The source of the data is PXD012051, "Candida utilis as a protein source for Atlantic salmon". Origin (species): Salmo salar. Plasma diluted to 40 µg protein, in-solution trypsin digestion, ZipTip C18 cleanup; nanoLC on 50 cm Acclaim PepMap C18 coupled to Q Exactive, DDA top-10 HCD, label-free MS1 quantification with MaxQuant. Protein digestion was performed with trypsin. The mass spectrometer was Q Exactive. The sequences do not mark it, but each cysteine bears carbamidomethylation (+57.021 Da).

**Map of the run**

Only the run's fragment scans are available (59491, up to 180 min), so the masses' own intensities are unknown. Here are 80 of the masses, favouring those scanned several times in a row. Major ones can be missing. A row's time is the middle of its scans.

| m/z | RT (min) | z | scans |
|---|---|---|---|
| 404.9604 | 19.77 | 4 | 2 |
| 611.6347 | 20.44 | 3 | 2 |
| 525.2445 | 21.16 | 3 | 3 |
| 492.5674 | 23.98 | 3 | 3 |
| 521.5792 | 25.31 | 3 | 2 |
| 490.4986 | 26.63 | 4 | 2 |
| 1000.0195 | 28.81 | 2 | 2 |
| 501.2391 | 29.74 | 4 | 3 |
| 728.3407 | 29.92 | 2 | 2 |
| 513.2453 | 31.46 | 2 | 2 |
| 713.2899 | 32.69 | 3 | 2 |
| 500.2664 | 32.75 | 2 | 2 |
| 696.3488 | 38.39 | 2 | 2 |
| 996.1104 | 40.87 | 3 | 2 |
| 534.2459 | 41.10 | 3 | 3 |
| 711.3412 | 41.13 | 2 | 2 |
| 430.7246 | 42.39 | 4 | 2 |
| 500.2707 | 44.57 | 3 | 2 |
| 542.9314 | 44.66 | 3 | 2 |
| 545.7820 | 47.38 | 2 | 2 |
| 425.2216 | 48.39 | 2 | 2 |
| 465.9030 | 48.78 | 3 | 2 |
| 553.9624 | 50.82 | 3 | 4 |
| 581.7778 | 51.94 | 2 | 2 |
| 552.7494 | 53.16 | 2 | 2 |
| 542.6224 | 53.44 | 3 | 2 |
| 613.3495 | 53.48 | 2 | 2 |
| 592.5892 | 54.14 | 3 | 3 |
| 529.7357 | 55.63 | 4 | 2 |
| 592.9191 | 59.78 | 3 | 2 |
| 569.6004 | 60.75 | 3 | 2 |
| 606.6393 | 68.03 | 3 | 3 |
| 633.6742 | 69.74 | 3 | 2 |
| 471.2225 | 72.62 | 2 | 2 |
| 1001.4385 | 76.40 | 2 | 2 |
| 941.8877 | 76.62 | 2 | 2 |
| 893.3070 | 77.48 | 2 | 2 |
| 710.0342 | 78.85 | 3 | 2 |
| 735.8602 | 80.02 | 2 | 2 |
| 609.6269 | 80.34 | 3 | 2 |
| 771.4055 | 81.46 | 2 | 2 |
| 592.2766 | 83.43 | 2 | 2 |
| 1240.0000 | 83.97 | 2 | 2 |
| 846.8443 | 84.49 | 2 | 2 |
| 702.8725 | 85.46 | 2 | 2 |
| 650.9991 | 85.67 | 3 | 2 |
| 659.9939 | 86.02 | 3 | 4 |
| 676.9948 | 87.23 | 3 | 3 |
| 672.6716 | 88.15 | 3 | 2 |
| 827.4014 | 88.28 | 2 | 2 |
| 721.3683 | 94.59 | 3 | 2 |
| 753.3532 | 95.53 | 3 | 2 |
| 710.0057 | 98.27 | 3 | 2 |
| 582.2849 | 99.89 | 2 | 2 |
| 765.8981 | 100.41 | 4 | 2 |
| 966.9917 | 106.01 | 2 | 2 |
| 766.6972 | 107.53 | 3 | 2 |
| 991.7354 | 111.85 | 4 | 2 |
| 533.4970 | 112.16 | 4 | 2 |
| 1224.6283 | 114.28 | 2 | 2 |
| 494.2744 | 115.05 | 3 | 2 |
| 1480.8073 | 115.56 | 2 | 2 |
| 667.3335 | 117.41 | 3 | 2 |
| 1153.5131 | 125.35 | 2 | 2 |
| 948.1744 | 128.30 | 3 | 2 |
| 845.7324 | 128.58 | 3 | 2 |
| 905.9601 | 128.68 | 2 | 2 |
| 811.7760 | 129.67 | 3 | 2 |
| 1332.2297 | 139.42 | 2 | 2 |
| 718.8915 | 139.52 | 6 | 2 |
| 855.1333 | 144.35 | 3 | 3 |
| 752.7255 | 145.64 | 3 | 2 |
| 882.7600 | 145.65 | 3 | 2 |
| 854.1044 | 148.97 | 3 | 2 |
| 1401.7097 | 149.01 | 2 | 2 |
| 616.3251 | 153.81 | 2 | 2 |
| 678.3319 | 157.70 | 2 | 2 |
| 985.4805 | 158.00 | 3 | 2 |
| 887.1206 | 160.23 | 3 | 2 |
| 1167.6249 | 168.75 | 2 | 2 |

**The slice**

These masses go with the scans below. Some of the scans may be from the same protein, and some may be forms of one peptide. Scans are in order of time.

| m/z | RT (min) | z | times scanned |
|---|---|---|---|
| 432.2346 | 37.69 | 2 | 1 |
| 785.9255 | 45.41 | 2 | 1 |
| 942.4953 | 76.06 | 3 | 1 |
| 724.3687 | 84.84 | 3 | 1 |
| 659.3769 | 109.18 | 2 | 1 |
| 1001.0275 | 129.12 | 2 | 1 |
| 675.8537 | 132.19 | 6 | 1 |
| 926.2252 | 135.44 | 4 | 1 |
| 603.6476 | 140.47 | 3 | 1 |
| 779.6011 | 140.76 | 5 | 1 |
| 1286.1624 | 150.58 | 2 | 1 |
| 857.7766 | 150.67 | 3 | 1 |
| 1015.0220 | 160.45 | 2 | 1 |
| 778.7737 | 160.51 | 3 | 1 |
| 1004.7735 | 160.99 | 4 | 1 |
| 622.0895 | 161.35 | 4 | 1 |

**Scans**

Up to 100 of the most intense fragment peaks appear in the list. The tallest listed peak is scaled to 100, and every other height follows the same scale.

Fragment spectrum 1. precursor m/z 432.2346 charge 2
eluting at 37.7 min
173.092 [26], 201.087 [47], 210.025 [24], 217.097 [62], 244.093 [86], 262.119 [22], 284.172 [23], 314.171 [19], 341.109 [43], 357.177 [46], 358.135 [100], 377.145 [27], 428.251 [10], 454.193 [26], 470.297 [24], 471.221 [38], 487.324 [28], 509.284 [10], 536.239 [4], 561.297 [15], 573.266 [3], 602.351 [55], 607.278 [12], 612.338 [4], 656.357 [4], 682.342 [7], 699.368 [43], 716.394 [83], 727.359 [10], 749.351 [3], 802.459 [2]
Proposed peptides:
- FNDQIVK [very likely, 90%]
Explained peaks: 262.119 [b2], 357.177 [int DQI], 358.135 [int NDQ], 377.145 [b3], 470.297 [y4-NH3], 471.221 [int NDQI], 487.324 [y4], 602.351 [y5], 699.368 [y6-NH3], 716.394 [y6]

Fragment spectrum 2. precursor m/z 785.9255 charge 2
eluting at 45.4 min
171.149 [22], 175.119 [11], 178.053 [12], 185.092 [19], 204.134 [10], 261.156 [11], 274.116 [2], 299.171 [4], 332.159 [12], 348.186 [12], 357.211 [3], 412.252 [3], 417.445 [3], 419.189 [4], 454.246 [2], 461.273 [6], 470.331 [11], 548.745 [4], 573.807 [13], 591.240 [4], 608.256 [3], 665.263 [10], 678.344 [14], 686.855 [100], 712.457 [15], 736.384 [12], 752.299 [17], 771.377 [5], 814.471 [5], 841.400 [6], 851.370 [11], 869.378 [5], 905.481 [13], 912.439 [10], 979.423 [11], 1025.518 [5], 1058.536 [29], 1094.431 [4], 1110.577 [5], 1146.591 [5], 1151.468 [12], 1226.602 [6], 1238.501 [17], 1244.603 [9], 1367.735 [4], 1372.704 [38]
Proposed peptides:
- VVPEGIRTEELSGGK [near certain, 99%]
Explained peaks: 171.149 [a2], 204.134 [y2], 261.156 [y3], 348.186 [y4], 461.273 [y5], 573.807 [y11^2], 678.344 [y13-NH3^2], 686.855 [y13^2], 736.384 [y14^2], 1110.577 [b10], 1372.704 [y13]

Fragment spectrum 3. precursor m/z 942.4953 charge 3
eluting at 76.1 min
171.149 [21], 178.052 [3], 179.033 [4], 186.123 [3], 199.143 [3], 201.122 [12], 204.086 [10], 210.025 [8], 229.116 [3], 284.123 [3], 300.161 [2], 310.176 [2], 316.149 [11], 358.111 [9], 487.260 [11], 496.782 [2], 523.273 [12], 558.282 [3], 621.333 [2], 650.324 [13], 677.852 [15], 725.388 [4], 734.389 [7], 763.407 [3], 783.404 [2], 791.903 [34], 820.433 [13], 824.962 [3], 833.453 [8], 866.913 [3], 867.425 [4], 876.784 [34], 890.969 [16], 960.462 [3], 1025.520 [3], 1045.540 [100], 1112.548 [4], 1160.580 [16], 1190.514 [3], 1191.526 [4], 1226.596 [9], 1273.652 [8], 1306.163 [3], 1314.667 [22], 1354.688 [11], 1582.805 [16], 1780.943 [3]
Proposed peptides:
- VVPEGIRTEELSGGKLDPQGLYGPASR [very likely, 90%]
Explained peaks: 171.149 [a2], 186.123 [int GK], 199.143 [b2], 201.122 [int LS], 229.116 [int LD], 284.123 [int PEG], 487.260 [y5], 523.273 [y10^2], 650.324 [y6], 763.407 [y7], 820.433 [y8], 833.453 [b16^2], 890.969 [b17^2], 1045.540 [y10], 1160.580 [y11], 1273.652 [y12], 1354.688 [y26-H2O^2], 1780.943 [b17]

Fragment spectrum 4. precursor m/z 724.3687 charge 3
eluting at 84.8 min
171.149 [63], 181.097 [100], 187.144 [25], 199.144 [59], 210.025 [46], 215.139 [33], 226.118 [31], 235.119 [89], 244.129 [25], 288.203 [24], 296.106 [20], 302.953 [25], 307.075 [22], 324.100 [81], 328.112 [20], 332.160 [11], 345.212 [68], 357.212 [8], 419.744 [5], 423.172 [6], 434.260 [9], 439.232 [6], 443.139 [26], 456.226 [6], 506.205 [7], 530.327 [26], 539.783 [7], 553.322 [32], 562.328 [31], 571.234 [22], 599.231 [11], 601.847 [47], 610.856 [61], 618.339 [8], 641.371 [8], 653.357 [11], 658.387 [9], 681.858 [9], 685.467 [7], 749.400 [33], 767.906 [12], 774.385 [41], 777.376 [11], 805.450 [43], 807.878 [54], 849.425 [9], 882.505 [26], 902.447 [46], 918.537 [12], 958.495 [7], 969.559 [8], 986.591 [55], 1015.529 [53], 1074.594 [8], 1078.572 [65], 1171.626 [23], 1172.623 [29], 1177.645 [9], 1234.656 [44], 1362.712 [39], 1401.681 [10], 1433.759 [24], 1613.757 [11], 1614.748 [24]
Proposed peptides:
- YCVTLTAGAGVCLFQGKPTK [near certain, 99%]
Explained peaks: 296.106 [a2], 324.100 [b2], 345.212 [y3], 423.172 [b3], 506.205 [b4-H2O], 530.327 [y5], 539.783 [y9^2], 641.371 [y6-NH3], 653.357 [y12^2], 658.387 [y6], 681.858 [y13^2], 767.906 [y15^2], 805.450 [y7], 918.537 [y8], 1078.572 [y9], 1177.645 [y10], 1234.656 [y11], 1362.712 [y13], 1433.759 [y14]

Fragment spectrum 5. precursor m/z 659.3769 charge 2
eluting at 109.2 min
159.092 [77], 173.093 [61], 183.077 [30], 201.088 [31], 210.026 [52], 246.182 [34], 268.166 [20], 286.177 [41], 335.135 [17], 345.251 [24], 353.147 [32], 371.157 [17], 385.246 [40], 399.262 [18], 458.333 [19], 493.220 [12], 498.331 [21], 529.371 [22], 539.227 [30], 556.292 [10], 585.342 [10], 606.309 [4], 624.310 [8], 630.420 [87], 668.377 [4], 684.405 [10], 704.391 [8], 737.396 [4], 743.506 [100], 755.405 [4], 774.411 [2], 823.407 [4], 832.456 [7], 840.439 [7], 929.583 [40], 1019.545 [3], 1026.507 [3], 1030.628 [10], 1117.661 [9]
Proposed peptides:
- EASTWLTALVVK [near certain, 99%]
Explained peaks: 159.092 [immonium W], 173.093 [a2], 183.077 [b2-H2O], 201.088 [b2], 246.182 [y2], 268.166 [int LTA-H2O], 286.177 [int LTA], 345.251 [y3], 371.157 [b4-H2O], 385.246 [int TALV], 399.262 [int LTAL], 458.333 [y4], 529.371 [y5], 630.420 [y6], 743.506 [y7], 929.583 [y8], 1030.628 [y9], 1117.661 [y10]

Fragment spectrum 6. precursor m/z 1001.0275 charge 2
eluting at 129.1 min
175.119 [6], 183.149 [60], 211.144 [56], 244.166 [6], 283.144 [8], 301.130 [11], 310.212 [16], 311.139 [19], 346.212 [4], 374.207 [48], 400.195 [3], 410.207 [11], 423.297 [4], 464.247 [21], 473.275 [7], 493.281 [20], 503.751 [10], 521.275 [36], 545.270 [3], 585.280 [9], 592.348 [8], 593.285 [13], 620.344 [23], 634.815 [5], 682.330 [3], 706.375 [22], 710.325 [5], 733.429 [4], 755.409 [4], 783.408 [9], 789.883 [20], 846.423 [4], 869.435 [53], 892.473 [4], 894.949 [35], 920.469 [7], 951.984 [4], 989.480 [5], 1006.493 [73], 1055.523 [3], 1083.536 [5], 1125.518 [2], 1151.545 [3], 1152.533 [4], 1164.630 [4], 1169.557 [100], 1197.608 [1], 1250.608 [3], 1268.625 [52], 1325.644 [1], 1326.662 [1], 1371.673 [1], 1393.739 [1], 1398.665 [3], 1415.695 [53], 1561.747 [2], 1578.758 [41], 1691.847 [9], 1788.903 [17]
Proposed peptides:
- VLPIYFVYHYLETTSR [near certain, 99%]
Explained peaks: 175.119 [y1], 183.149 [int LP-CO], 211.144 [int LP], 283.144 [int YF-CO], 301.130 [int YH], 310.212 [b3], 311.139 [int YF], 374.207 [int PIY], 400.195 [int VYH], 410.207 [int YFV], 423.297 [b4], 464.247 [y4], 503.751 [y8^2], 521.275 [int PIYF], 585.280 [y9^2], 593.285 [y5], 620.344 [int PIYFV], 634.815 [y10^2], 706.375 [y6], 733.429 [b6], 783.408 [int PIYFVY], 789.883 [y12^2], 846.423 [y13^2], 869.435 [y7], 894.949 [y14^2], 1006.493 [y8], 1151.545 [y9-H2O], 1152.533 [y9-NH3], 1169.557 [y9], 1250.608 [y10-H2O], 1268.625 [y10], 1398.665 [y11-NH3], 1415.695 [y11], 1561.747 [y12-NH3], 1578.758 [y12], 1691.847 [y13], 1788.903 [y14]

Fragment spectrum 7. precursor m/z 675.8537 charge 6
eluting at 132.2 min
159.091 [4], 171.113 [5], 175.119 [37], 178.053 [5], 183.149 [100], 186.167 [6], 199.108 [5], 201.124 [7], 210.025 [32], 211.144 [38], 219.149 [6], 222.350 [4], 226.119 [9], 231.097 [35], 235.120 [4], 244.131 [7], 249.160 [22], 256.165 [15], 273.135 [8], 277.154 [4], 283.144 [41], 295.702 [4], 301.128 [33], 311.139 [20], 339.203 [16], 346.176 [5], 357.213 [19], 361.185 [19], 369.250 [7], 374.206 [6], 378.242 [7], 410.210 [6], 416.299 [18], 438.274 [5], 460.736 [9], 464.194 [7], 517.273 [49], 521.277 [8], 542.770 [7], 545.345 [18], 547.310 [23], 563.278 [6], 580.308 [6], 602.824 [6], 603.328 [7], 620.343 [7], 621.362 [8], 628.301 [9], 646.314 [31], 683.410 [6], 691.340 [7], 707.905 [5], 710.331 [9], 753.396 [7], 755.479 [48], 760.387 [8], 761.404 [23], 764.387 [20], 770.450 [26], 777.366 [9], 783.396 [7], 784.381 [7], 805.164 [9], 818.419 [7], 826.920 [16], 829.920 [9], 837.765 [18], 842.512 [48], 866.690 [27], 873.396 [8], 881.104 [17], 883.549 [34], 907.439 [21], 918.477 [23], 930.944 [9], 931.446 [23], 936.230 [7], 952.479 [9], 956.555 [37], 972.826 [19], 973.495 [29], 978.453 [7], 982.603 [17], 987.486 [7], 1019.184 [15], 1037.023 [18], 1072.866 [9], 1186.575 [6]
Proposed peptides:
- VLPIYFVYHYLETTSRWNIMGLEEHNSPLELKR picked at isotope +2 [very likely, 85%]
Explained peaks: 159.091 [immonium W], 175.119 [y1], 374.206 [int PIY], 378.242 [y6^2], 410.210 [int YFV], 416.299 [y3], 464.194 [int YHY], 521.277 [int PIYF], 545.345 [y4], 547.310 [y9^2], 602.824 [y10-H2O^2], 603.328 [y10-H2O^2 isotope], 620.343 [int PIYFV], 755.479 [y6], 761.404 [y13^2], 818.419 [y14-NH3^2], 826.920 [y14^2], 837.765 [y21^3], 842.512 [y7], 918.477 [y23^3], 956.555 [y8], 972.826 [y24^3], 1072.866 [y26^3]

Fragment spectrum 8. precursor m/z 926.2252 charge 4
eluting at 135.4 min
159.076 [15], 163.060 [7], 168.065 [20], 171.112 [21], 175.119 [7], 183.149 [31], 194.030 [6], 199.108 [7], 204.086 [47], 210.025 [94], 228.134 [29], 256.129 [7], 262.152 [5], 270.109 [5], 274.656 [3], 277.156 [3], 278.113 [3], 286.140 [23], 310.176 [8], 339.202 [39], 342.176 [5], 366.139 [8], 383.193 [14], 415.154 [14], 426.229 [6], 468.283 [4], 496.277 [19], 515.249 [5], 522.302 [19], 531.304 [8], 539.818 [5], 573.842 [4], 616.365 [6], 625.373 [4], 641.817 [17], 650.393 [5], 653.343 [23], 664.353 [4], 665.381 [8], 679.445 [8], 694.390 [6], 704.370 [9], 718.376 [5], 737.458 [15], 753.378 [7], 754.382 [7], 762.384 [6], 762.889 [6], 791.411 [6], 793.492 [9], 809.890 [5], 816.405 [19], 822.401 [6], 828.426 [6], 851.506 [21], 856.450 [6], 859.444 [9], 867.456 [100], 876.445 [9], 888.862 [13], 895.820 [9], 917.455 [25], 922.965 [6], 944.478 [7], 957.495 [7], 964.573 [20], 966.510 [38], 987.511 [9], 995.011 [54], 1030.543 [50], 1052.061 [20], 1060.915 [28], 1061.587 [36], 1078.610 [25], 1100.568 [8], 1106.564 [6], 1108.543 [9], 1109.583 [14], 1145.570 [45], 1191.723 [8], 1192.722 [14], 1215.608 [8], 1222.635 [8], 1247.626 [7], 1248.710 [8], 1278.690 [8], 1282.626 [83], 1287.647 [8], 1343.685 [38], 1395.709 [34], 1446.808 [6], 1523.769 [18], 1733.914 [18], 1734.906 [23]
Proposed peptides: unassigned

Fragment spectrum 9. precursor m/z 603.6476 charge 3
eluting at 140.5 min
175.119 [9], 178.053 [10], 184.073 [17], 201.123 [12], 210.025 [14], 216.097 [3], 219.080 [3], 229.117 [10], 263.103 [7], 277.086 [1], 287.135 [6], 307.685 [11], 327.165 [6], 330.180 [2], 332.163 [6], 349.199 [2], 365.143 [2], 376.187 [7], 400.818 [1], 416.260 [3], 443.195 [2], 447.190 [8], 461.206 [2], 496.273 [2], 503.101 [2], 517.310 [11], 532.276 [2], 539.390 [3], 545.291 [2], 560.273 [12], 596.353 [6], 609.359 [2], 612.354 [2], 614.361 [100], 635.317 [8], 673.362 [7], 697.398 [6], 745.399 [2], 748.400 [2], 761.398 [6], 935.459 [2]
Proposed peptides:
- VEM(ox)AILFDLM(ox)PTQIR [near certain, 99%]
Explained peaks: 175.119 [y1], 201.123 [a2], 219.080 [int M(ox)A], 229.117 [b2], 263.103 [int FD], 277.086 [int EM(ox)], 307.685 [y5^2], 327.165 [int PTQ], 332.163 [int M(ox)AI], 376.187 [int LFD], 416.260 [y3], 447.190 [b4], 461.206 [int EM(ox)AI], 496.273 [b5-CH4SO], 517.310 [y4], 532.276 [a5], 560.273 [b5], 596.353 [y5-H2O], 609.359 [b6-CH4SO], 614.361 [y5], 673.362 [b6], 697.398 [y6-CH4SO], 761.398 [y6], 935.459 [b8]

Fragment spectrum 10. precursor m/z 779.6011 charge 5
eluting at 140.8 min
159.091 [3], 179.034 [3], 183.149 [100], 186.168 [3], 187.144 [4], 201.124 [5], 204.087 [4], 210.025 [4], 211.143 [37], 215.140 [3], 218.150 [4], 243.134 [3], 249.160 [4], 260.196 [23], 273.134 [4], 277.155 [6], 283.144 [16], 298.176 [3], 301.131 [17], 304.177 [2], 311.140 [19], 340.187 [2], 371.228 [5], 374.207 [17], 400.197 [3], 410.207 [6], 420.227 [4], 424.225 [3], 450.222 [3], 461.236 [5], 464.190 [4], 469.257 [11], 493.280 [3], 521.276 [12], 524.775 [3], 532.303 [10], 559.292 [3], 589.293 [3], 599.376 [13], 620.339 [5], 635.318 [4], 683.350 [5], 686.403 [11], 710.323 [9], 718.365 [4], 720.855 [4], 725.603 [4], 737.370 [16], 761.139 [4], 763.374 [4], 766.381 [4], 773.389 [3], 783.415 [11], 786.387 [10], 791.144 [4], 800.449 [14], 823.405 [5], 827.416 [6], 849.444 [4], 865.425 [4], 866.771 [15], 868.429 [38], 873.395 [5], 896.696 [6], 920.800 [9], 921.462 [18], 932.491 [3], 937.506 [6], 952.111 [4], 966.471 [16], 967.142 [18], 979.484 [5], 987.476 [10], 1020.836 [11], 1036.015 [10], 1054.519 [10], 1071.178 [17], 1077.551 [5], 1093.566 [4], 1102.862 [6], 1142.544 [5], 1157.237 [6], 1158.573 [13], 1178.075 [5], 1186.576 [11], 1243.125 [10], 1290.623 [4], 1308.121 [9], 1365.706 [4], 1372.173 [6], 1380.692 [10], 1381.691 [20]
Proposed peptides:
- VLPIYFVYHYLETTSRWNIMGLEEHNSPLELK picked at isotope +2 [very likely, 85%]
Explained peaks: 159.091 [immonium W], 260.196 [y2], 298.176 [int SPL], 340.187 [int PLE], 371.228 [y3-H2O], 374.207 [int PIY], 400.197 [int VYH], 410.207 [int YFV], 424.225 [int IYF], 464.190 [int YHY], 469.257 [y8^2], 521.276 [int PIYF], 524.775 [y9-H2O^2], 589.293 [y10-H2O^2], 599.376 [y5], 620.339 [int PIYFV], 683.350 [y12^2], 686.403 [y6], 718.365 [y18^3], 783.415 [y7-NH3], 800.449 [y7], 920.800 [y23^3], 937.506 [y8], 966.471 [y24^3], 1020.836 [y25^3], 1102.862 [y27^3], 1157.237 [y28^3], 1178.075 [y20^2], 1290.623 [y22-NH3^2], 1365.706 [y12], 1372.173 [y23-NH3^2], 1380.692 [y23^2]

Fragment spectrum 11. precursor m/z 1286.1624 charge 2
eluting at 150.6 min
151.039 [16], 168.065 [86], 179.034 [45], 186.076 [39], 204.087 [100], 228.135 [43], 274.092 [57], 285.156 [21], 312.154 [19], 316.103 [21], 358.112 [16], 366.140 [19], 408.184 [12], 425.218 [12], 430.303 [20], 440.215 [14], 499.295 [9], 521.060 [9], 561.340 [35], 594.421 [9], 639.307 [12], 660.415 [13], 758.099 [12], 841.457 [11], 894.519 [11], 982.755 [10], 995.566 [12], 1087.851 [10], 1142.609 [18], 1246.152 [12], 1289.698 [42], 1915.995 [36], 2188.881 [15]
Proposed peptides:
- VQGASVDPVDQSVFFTSFVMIGIK [very likely, 90%]
Explained peaks: 228.135 [b2], 285.156 [b3], 312.154 [int VDP], 425.218 [b5-H2O], 430.303 [y4], 440.215 [int PVDQ], 561.340 [y5], 639.307 [b7-H2O], 660.415 [y6], 894.519 [y8], 995.566 [y9], 1142.609 [y10], 1289.698 [y11]

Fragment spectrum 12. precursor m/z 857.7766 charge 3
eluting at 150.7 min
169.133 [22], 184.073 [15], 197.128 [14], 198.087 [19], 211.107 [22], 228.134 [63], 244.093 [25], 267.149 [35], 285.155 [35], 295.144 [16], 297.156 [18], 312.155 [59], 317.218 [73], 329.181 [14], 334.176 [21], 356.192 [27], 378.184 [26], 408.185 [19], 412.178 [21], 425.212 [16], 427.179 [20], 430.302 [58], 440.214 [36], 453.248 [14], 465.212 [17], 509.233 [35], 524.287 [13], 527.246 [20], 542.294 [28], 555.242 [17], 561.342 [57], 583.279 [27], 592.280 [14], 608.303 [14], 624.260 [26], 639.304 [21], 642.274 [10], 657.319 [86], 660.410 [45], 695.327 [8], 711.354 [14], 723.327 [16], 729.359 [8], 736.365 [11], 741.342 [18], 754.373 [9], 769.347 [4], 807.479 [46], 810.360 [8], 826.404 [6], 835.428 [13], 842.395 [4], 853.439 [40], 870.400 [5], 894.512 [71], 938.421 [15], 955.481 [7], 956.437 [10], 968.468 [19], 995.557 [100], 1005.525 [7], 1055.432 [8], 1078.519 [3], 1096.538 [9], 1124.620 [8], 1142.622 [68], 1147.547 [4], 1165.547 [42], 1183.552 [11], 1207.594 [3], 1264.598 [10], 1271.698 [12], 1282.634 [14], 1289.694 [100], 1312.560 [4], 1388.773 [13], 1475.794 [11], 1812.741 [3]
Same neutral mass as scan 11, at another charge and at about the same time. Recurring here: that scan's b3, y4, y5, y6, y8, y9, y10 and y11.
Proposed peptides:
- VQGASVDPVDQSVFFTSFVMIGIK [near certain, 99%]
Explained peaks: 169.133 [int PV-CO], 197.128 [int PV], 211.107 [b2-NH3], 228.134 [b2], 244.093 [int DQ], 267.149 [int FF-CO], 285.155 [b3], 295.144 [int FF], 312.155 [int VDP], 317.218 [y3], 334.176 [int SVF], 356.192 [b4], 378.184 [int FVM], 425.212 [b5-H2O], 427.179 [int DPVD], 430.302 [y4], 440.214 [int PVDQ], 524.287 [b6-H2O], 527.246 [int PVDQS], 542.294 [b6], 561.342 [y5], 639.304 [b7-H2O], 657.319 [b7], 660.410 [y6], 736.365 [b8-H2O], 754.373 [b8], 807.479 [y7], 835.428 [b9-H2O], 853.439 [b9], 894.512 [y8], 968.468 [b10], 995.557 [y9], 1078.519 [b11-H2O], 1124.620 [y10-H2O], 1142.622 [y10], 1165.547 [b12-H2O], 1183.552 [b12], 1282.634 [b13], 1289.694 [y11], 1388.773 [y12], 1475.794 [y13]

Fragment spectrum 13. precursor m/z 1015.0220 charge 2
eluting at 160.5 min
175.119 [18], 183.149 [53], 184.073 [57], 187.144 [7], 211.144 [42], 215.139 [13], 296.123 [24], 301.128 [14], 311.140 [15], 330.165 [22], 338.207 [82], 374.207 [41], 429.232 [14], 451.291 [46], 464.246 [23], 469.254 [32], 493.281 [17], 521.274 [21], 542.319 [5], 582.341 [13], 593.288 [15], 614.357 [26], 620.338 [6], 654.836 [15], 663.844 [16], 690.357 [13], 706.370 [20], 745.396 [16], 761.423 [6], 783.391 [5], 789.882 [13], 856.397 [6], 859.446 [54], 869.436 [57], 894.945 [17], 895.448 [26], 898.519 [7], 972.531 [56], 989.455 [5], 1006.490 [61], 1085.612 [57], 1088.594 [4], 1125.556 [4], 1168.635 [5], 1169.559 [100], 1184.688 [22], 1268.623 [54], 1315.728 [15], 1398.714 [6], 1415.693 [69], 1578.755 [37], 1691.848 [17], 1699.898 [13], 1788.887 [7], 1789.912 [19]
Relative to scan 6, the neutral mass is about 27.99 Da heavier. Recurring here: that scan's y9, y10, y11, y12, y12^2, y13, y14 and y14^2. Moved by the same mass: scan 6's b3 to 338.207, b4 to 451.291, b6 to 761.423.
Proposed peptides:
- (fo)-VLPIYFVYHYLETTSR [very likely, 90%]
Explained peaks: 175.119 [y1], 183.149 [int LP-CO], 211.144 [int LP], 301.128 [int YH], 311.140 [int YF], 338.207 [b3], 374.207 [int PIY], 451.291 [b4], 464.246 [y4], 521.274 [int PIYF], 593.288 [y5], 614.357 [b5], 706.370 [y6], 761.423 [b6], 789.882 [y12^2], 869.436 [y7], 894.945 [y14^2], 895.448 [y14^2 isotope], 1006.490 [y8], 1169.559 [y9], 1268.623 [y10], 1415.693 [y11], 1578.755 [y12], 1691.848 [y13], 1788.887 [y14]

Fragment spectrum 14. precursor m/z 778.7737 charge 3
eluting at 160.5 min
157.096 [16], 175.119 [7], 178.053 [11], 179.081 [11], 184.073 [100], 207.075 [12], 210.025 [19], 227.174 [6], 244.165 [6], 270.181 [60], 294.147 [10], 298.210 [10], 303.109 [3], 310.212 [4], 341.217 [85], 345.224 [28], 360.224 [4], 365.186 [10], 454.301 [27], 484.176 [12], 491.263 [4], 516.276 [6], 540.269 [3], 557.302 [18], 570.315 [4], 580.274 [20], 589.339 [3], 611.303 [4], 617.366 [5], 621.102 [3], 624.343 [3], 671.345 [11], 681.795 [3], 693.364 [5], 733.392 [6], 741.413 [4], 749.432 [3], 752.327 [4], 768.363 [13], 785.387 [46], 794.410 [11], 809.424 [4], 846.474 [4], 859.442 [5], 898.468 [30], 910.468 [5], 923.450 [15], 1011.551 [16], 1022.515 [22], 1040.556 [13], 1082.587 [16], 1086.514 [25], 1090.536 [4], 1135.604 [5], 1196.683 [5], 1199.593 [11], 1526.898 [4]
Proposed peptides:
- LTINGEILGEVLAILNNPDGLR [very likely, 90%]
Explained peaks: 175.119 [y1], 298.210 [int LAI], 310.212 [b3-H2O], 341.217 [int ILN], 345.224 [y3], 540.269 [y5-NH3], 557.302 [y5], 589.339 [y11-H2O^2], 611.303 [b6-NH3], 671.345 [y6], 741.413 [b7], 768.363 [y7-NH3], 785.387 [y7], 898.468 [y8], 1011.551 [y9], 1040.556 [b10], 1082.587 [y10]

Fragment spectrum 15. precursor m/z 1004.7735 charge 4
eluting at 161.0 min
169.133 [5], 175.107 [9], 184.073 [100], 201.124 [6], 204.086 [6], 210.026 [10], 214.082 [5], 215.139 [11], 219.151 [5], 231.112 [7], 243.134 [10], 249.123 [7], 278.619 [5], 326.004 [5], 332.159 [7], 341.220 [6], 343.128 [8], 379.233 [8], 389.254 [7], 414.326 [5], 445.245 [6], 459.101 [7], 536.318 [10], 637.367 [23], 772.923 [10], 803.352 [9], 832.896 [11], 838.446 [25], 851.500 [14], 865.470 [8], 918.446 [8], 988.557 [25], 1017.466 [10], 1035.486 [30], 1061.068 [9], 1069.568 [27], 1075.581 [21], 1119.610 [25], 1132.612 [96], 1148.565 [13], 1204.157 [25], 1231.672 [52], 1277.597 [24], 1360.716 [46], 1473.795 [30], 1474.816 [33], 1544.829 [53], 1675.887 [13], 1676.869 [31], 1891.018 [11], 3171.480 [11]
Proposed peptides:
- TTNCDKTTLLESGSVGLVTFTLMALEVGSHTLTFTLR picked at isotope +2 [near certain, 99%]
Explained peaks: 175.107 [a2], 201.124 [int VT], 215.139 [int TL], 231.112 [int TF-H2O], 243.134 [int LE], 249.123 [int TF], 389.254 [y3], 536.318 [y4], 637.367 [y5], 772.923 [y14^2], 832.896 [b16^2], 838.446 [y15^2], 851.500 [y7], 988.557 [y8], 1017.466 [b9-H2O], 1035.486 [b9], 1061.068 [y19-NH3^2], 1069.568 [y19^2], 1075.581 [y9], 1132.612 [y10], 1148.565 [b10], 1204.157 [y22^2], 1231.672 [y11], 1277.597 [b11], 1360.716 [y12], 1473.795 [y13], 1544.829 [y14], 1675.887 [y15]

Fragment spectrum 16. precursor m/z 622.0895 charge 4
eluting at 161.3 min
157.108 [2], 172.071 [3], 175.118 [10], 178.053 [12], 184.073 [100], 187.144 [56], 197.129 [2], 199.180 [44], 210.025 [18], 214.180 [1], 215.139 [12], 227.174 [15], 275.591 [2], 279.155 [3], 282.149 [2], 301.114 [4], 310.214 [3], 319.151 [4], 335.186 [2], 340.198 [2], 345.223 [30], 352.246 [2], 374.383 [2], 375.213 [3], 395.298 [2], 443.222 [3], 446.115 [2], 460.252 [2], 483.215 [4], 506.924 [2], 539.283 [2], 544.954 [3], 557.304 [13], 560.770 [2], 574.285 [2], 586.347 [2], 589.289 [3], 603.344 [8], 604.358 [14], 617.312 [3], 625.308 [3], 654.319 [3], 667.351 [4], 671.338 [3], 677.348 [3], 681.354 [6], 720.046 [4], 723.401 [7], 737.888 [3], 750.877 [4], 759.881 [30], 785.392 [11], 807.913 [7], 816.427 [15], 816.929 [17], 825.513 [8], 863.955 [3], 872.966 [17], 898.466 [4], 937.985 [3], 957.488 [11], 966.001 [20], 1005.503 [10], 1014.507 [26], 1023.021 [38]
Proposed peptides: none found

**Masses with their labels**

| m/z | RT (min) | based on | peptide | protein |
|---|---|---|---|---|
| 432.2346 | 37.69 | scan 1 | FNDQIVK | Complement C5 isoform X1 (A0A1S3PRG9) |
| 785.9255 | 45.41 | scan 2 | VVPEGIRTEELSGGK | Complement C5 isoform X1 (A0A1S3PRG9) |
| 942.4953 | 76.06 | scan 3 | VVPEGIRTEELSGGKLDPQGLYGPASR | Complement C5 isoform X1 (A0A1S3PRG9) |
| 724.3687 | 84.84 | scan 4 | YCVTLTAGAGVCLFQGKPTK | Complement C5 isoform X1 (A0A1S3PRG9) |
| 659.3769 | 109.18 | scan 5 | EASTWLTALVVK | Complement C5 isoform X1 (A0A1S3PRG9) |
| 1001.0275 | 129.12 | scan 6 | VLPIYFVYHYLETTSR | Complement C5 isoform X1 (A0A1S3PRG9) |
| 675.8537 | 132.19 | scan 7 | VLPIYFVYHYLETTSRWNIMGLEEHNSPLELKR picked at isotope +2 | Complement C5 isoform X1 (A0A1S3PRG9) |
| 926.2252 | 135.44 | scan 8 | not assigned | - |
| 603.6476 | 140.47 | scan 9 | VEM(ox)AILFDLM(ox)PTQIR | Complement C5 isoform X1 (A0A1S3PRG9) |
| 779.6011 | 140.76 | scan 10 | VLPIYFVYHYLETTSRWNIMGLEEHNSPLELK picked at isotope +2 | Complement C5 isoform X1 (A0A1S3PRG9) |
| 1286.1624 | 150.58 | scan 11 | VQGASVDPVDQSVFFTSFVMIGIK | Complement C5 isoform X1 (A0A1S3PRG9) |
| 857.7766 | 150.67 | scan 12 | VQGASVDPVDQSVFFTSFVMIGIK | Complement C5 isoform X1 (A0A1S3PRG9) |
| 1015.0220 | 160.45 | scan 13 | (fo)-VLPIYFVYHYLETTSR | Complement C5 isoform X1 (A0A1S3PRG9) |
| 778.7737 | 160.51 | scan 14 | LTINGEILGEVLAILNNPDGLR | Complement C5 isoform X1 (A0A1S3PRG9) |
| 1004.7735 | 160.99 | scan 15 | TTNCDKTTLLESGSVGLVTFTLMALEVGSHTLTFTLR picked at isotope +2 | Complement C5 isoform X1 (A0A1S3PRG9) |
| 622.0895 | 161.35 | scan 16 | not assigned | - |

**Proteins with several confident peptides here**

- Scans 1, 2, 3, 4, 5, 6, 7, 9, 10, 11, 12, 13, 14 and 15: 12 peptides of Complement C5 isoform X1 (c5, A0A1S3PRG9). These scans cover residues 759-773, 867-886, 892-928, 934-940, 944-970, 992-1013, 1030-1062, 1089-1100 and 1143-1166 of its 1692 residues.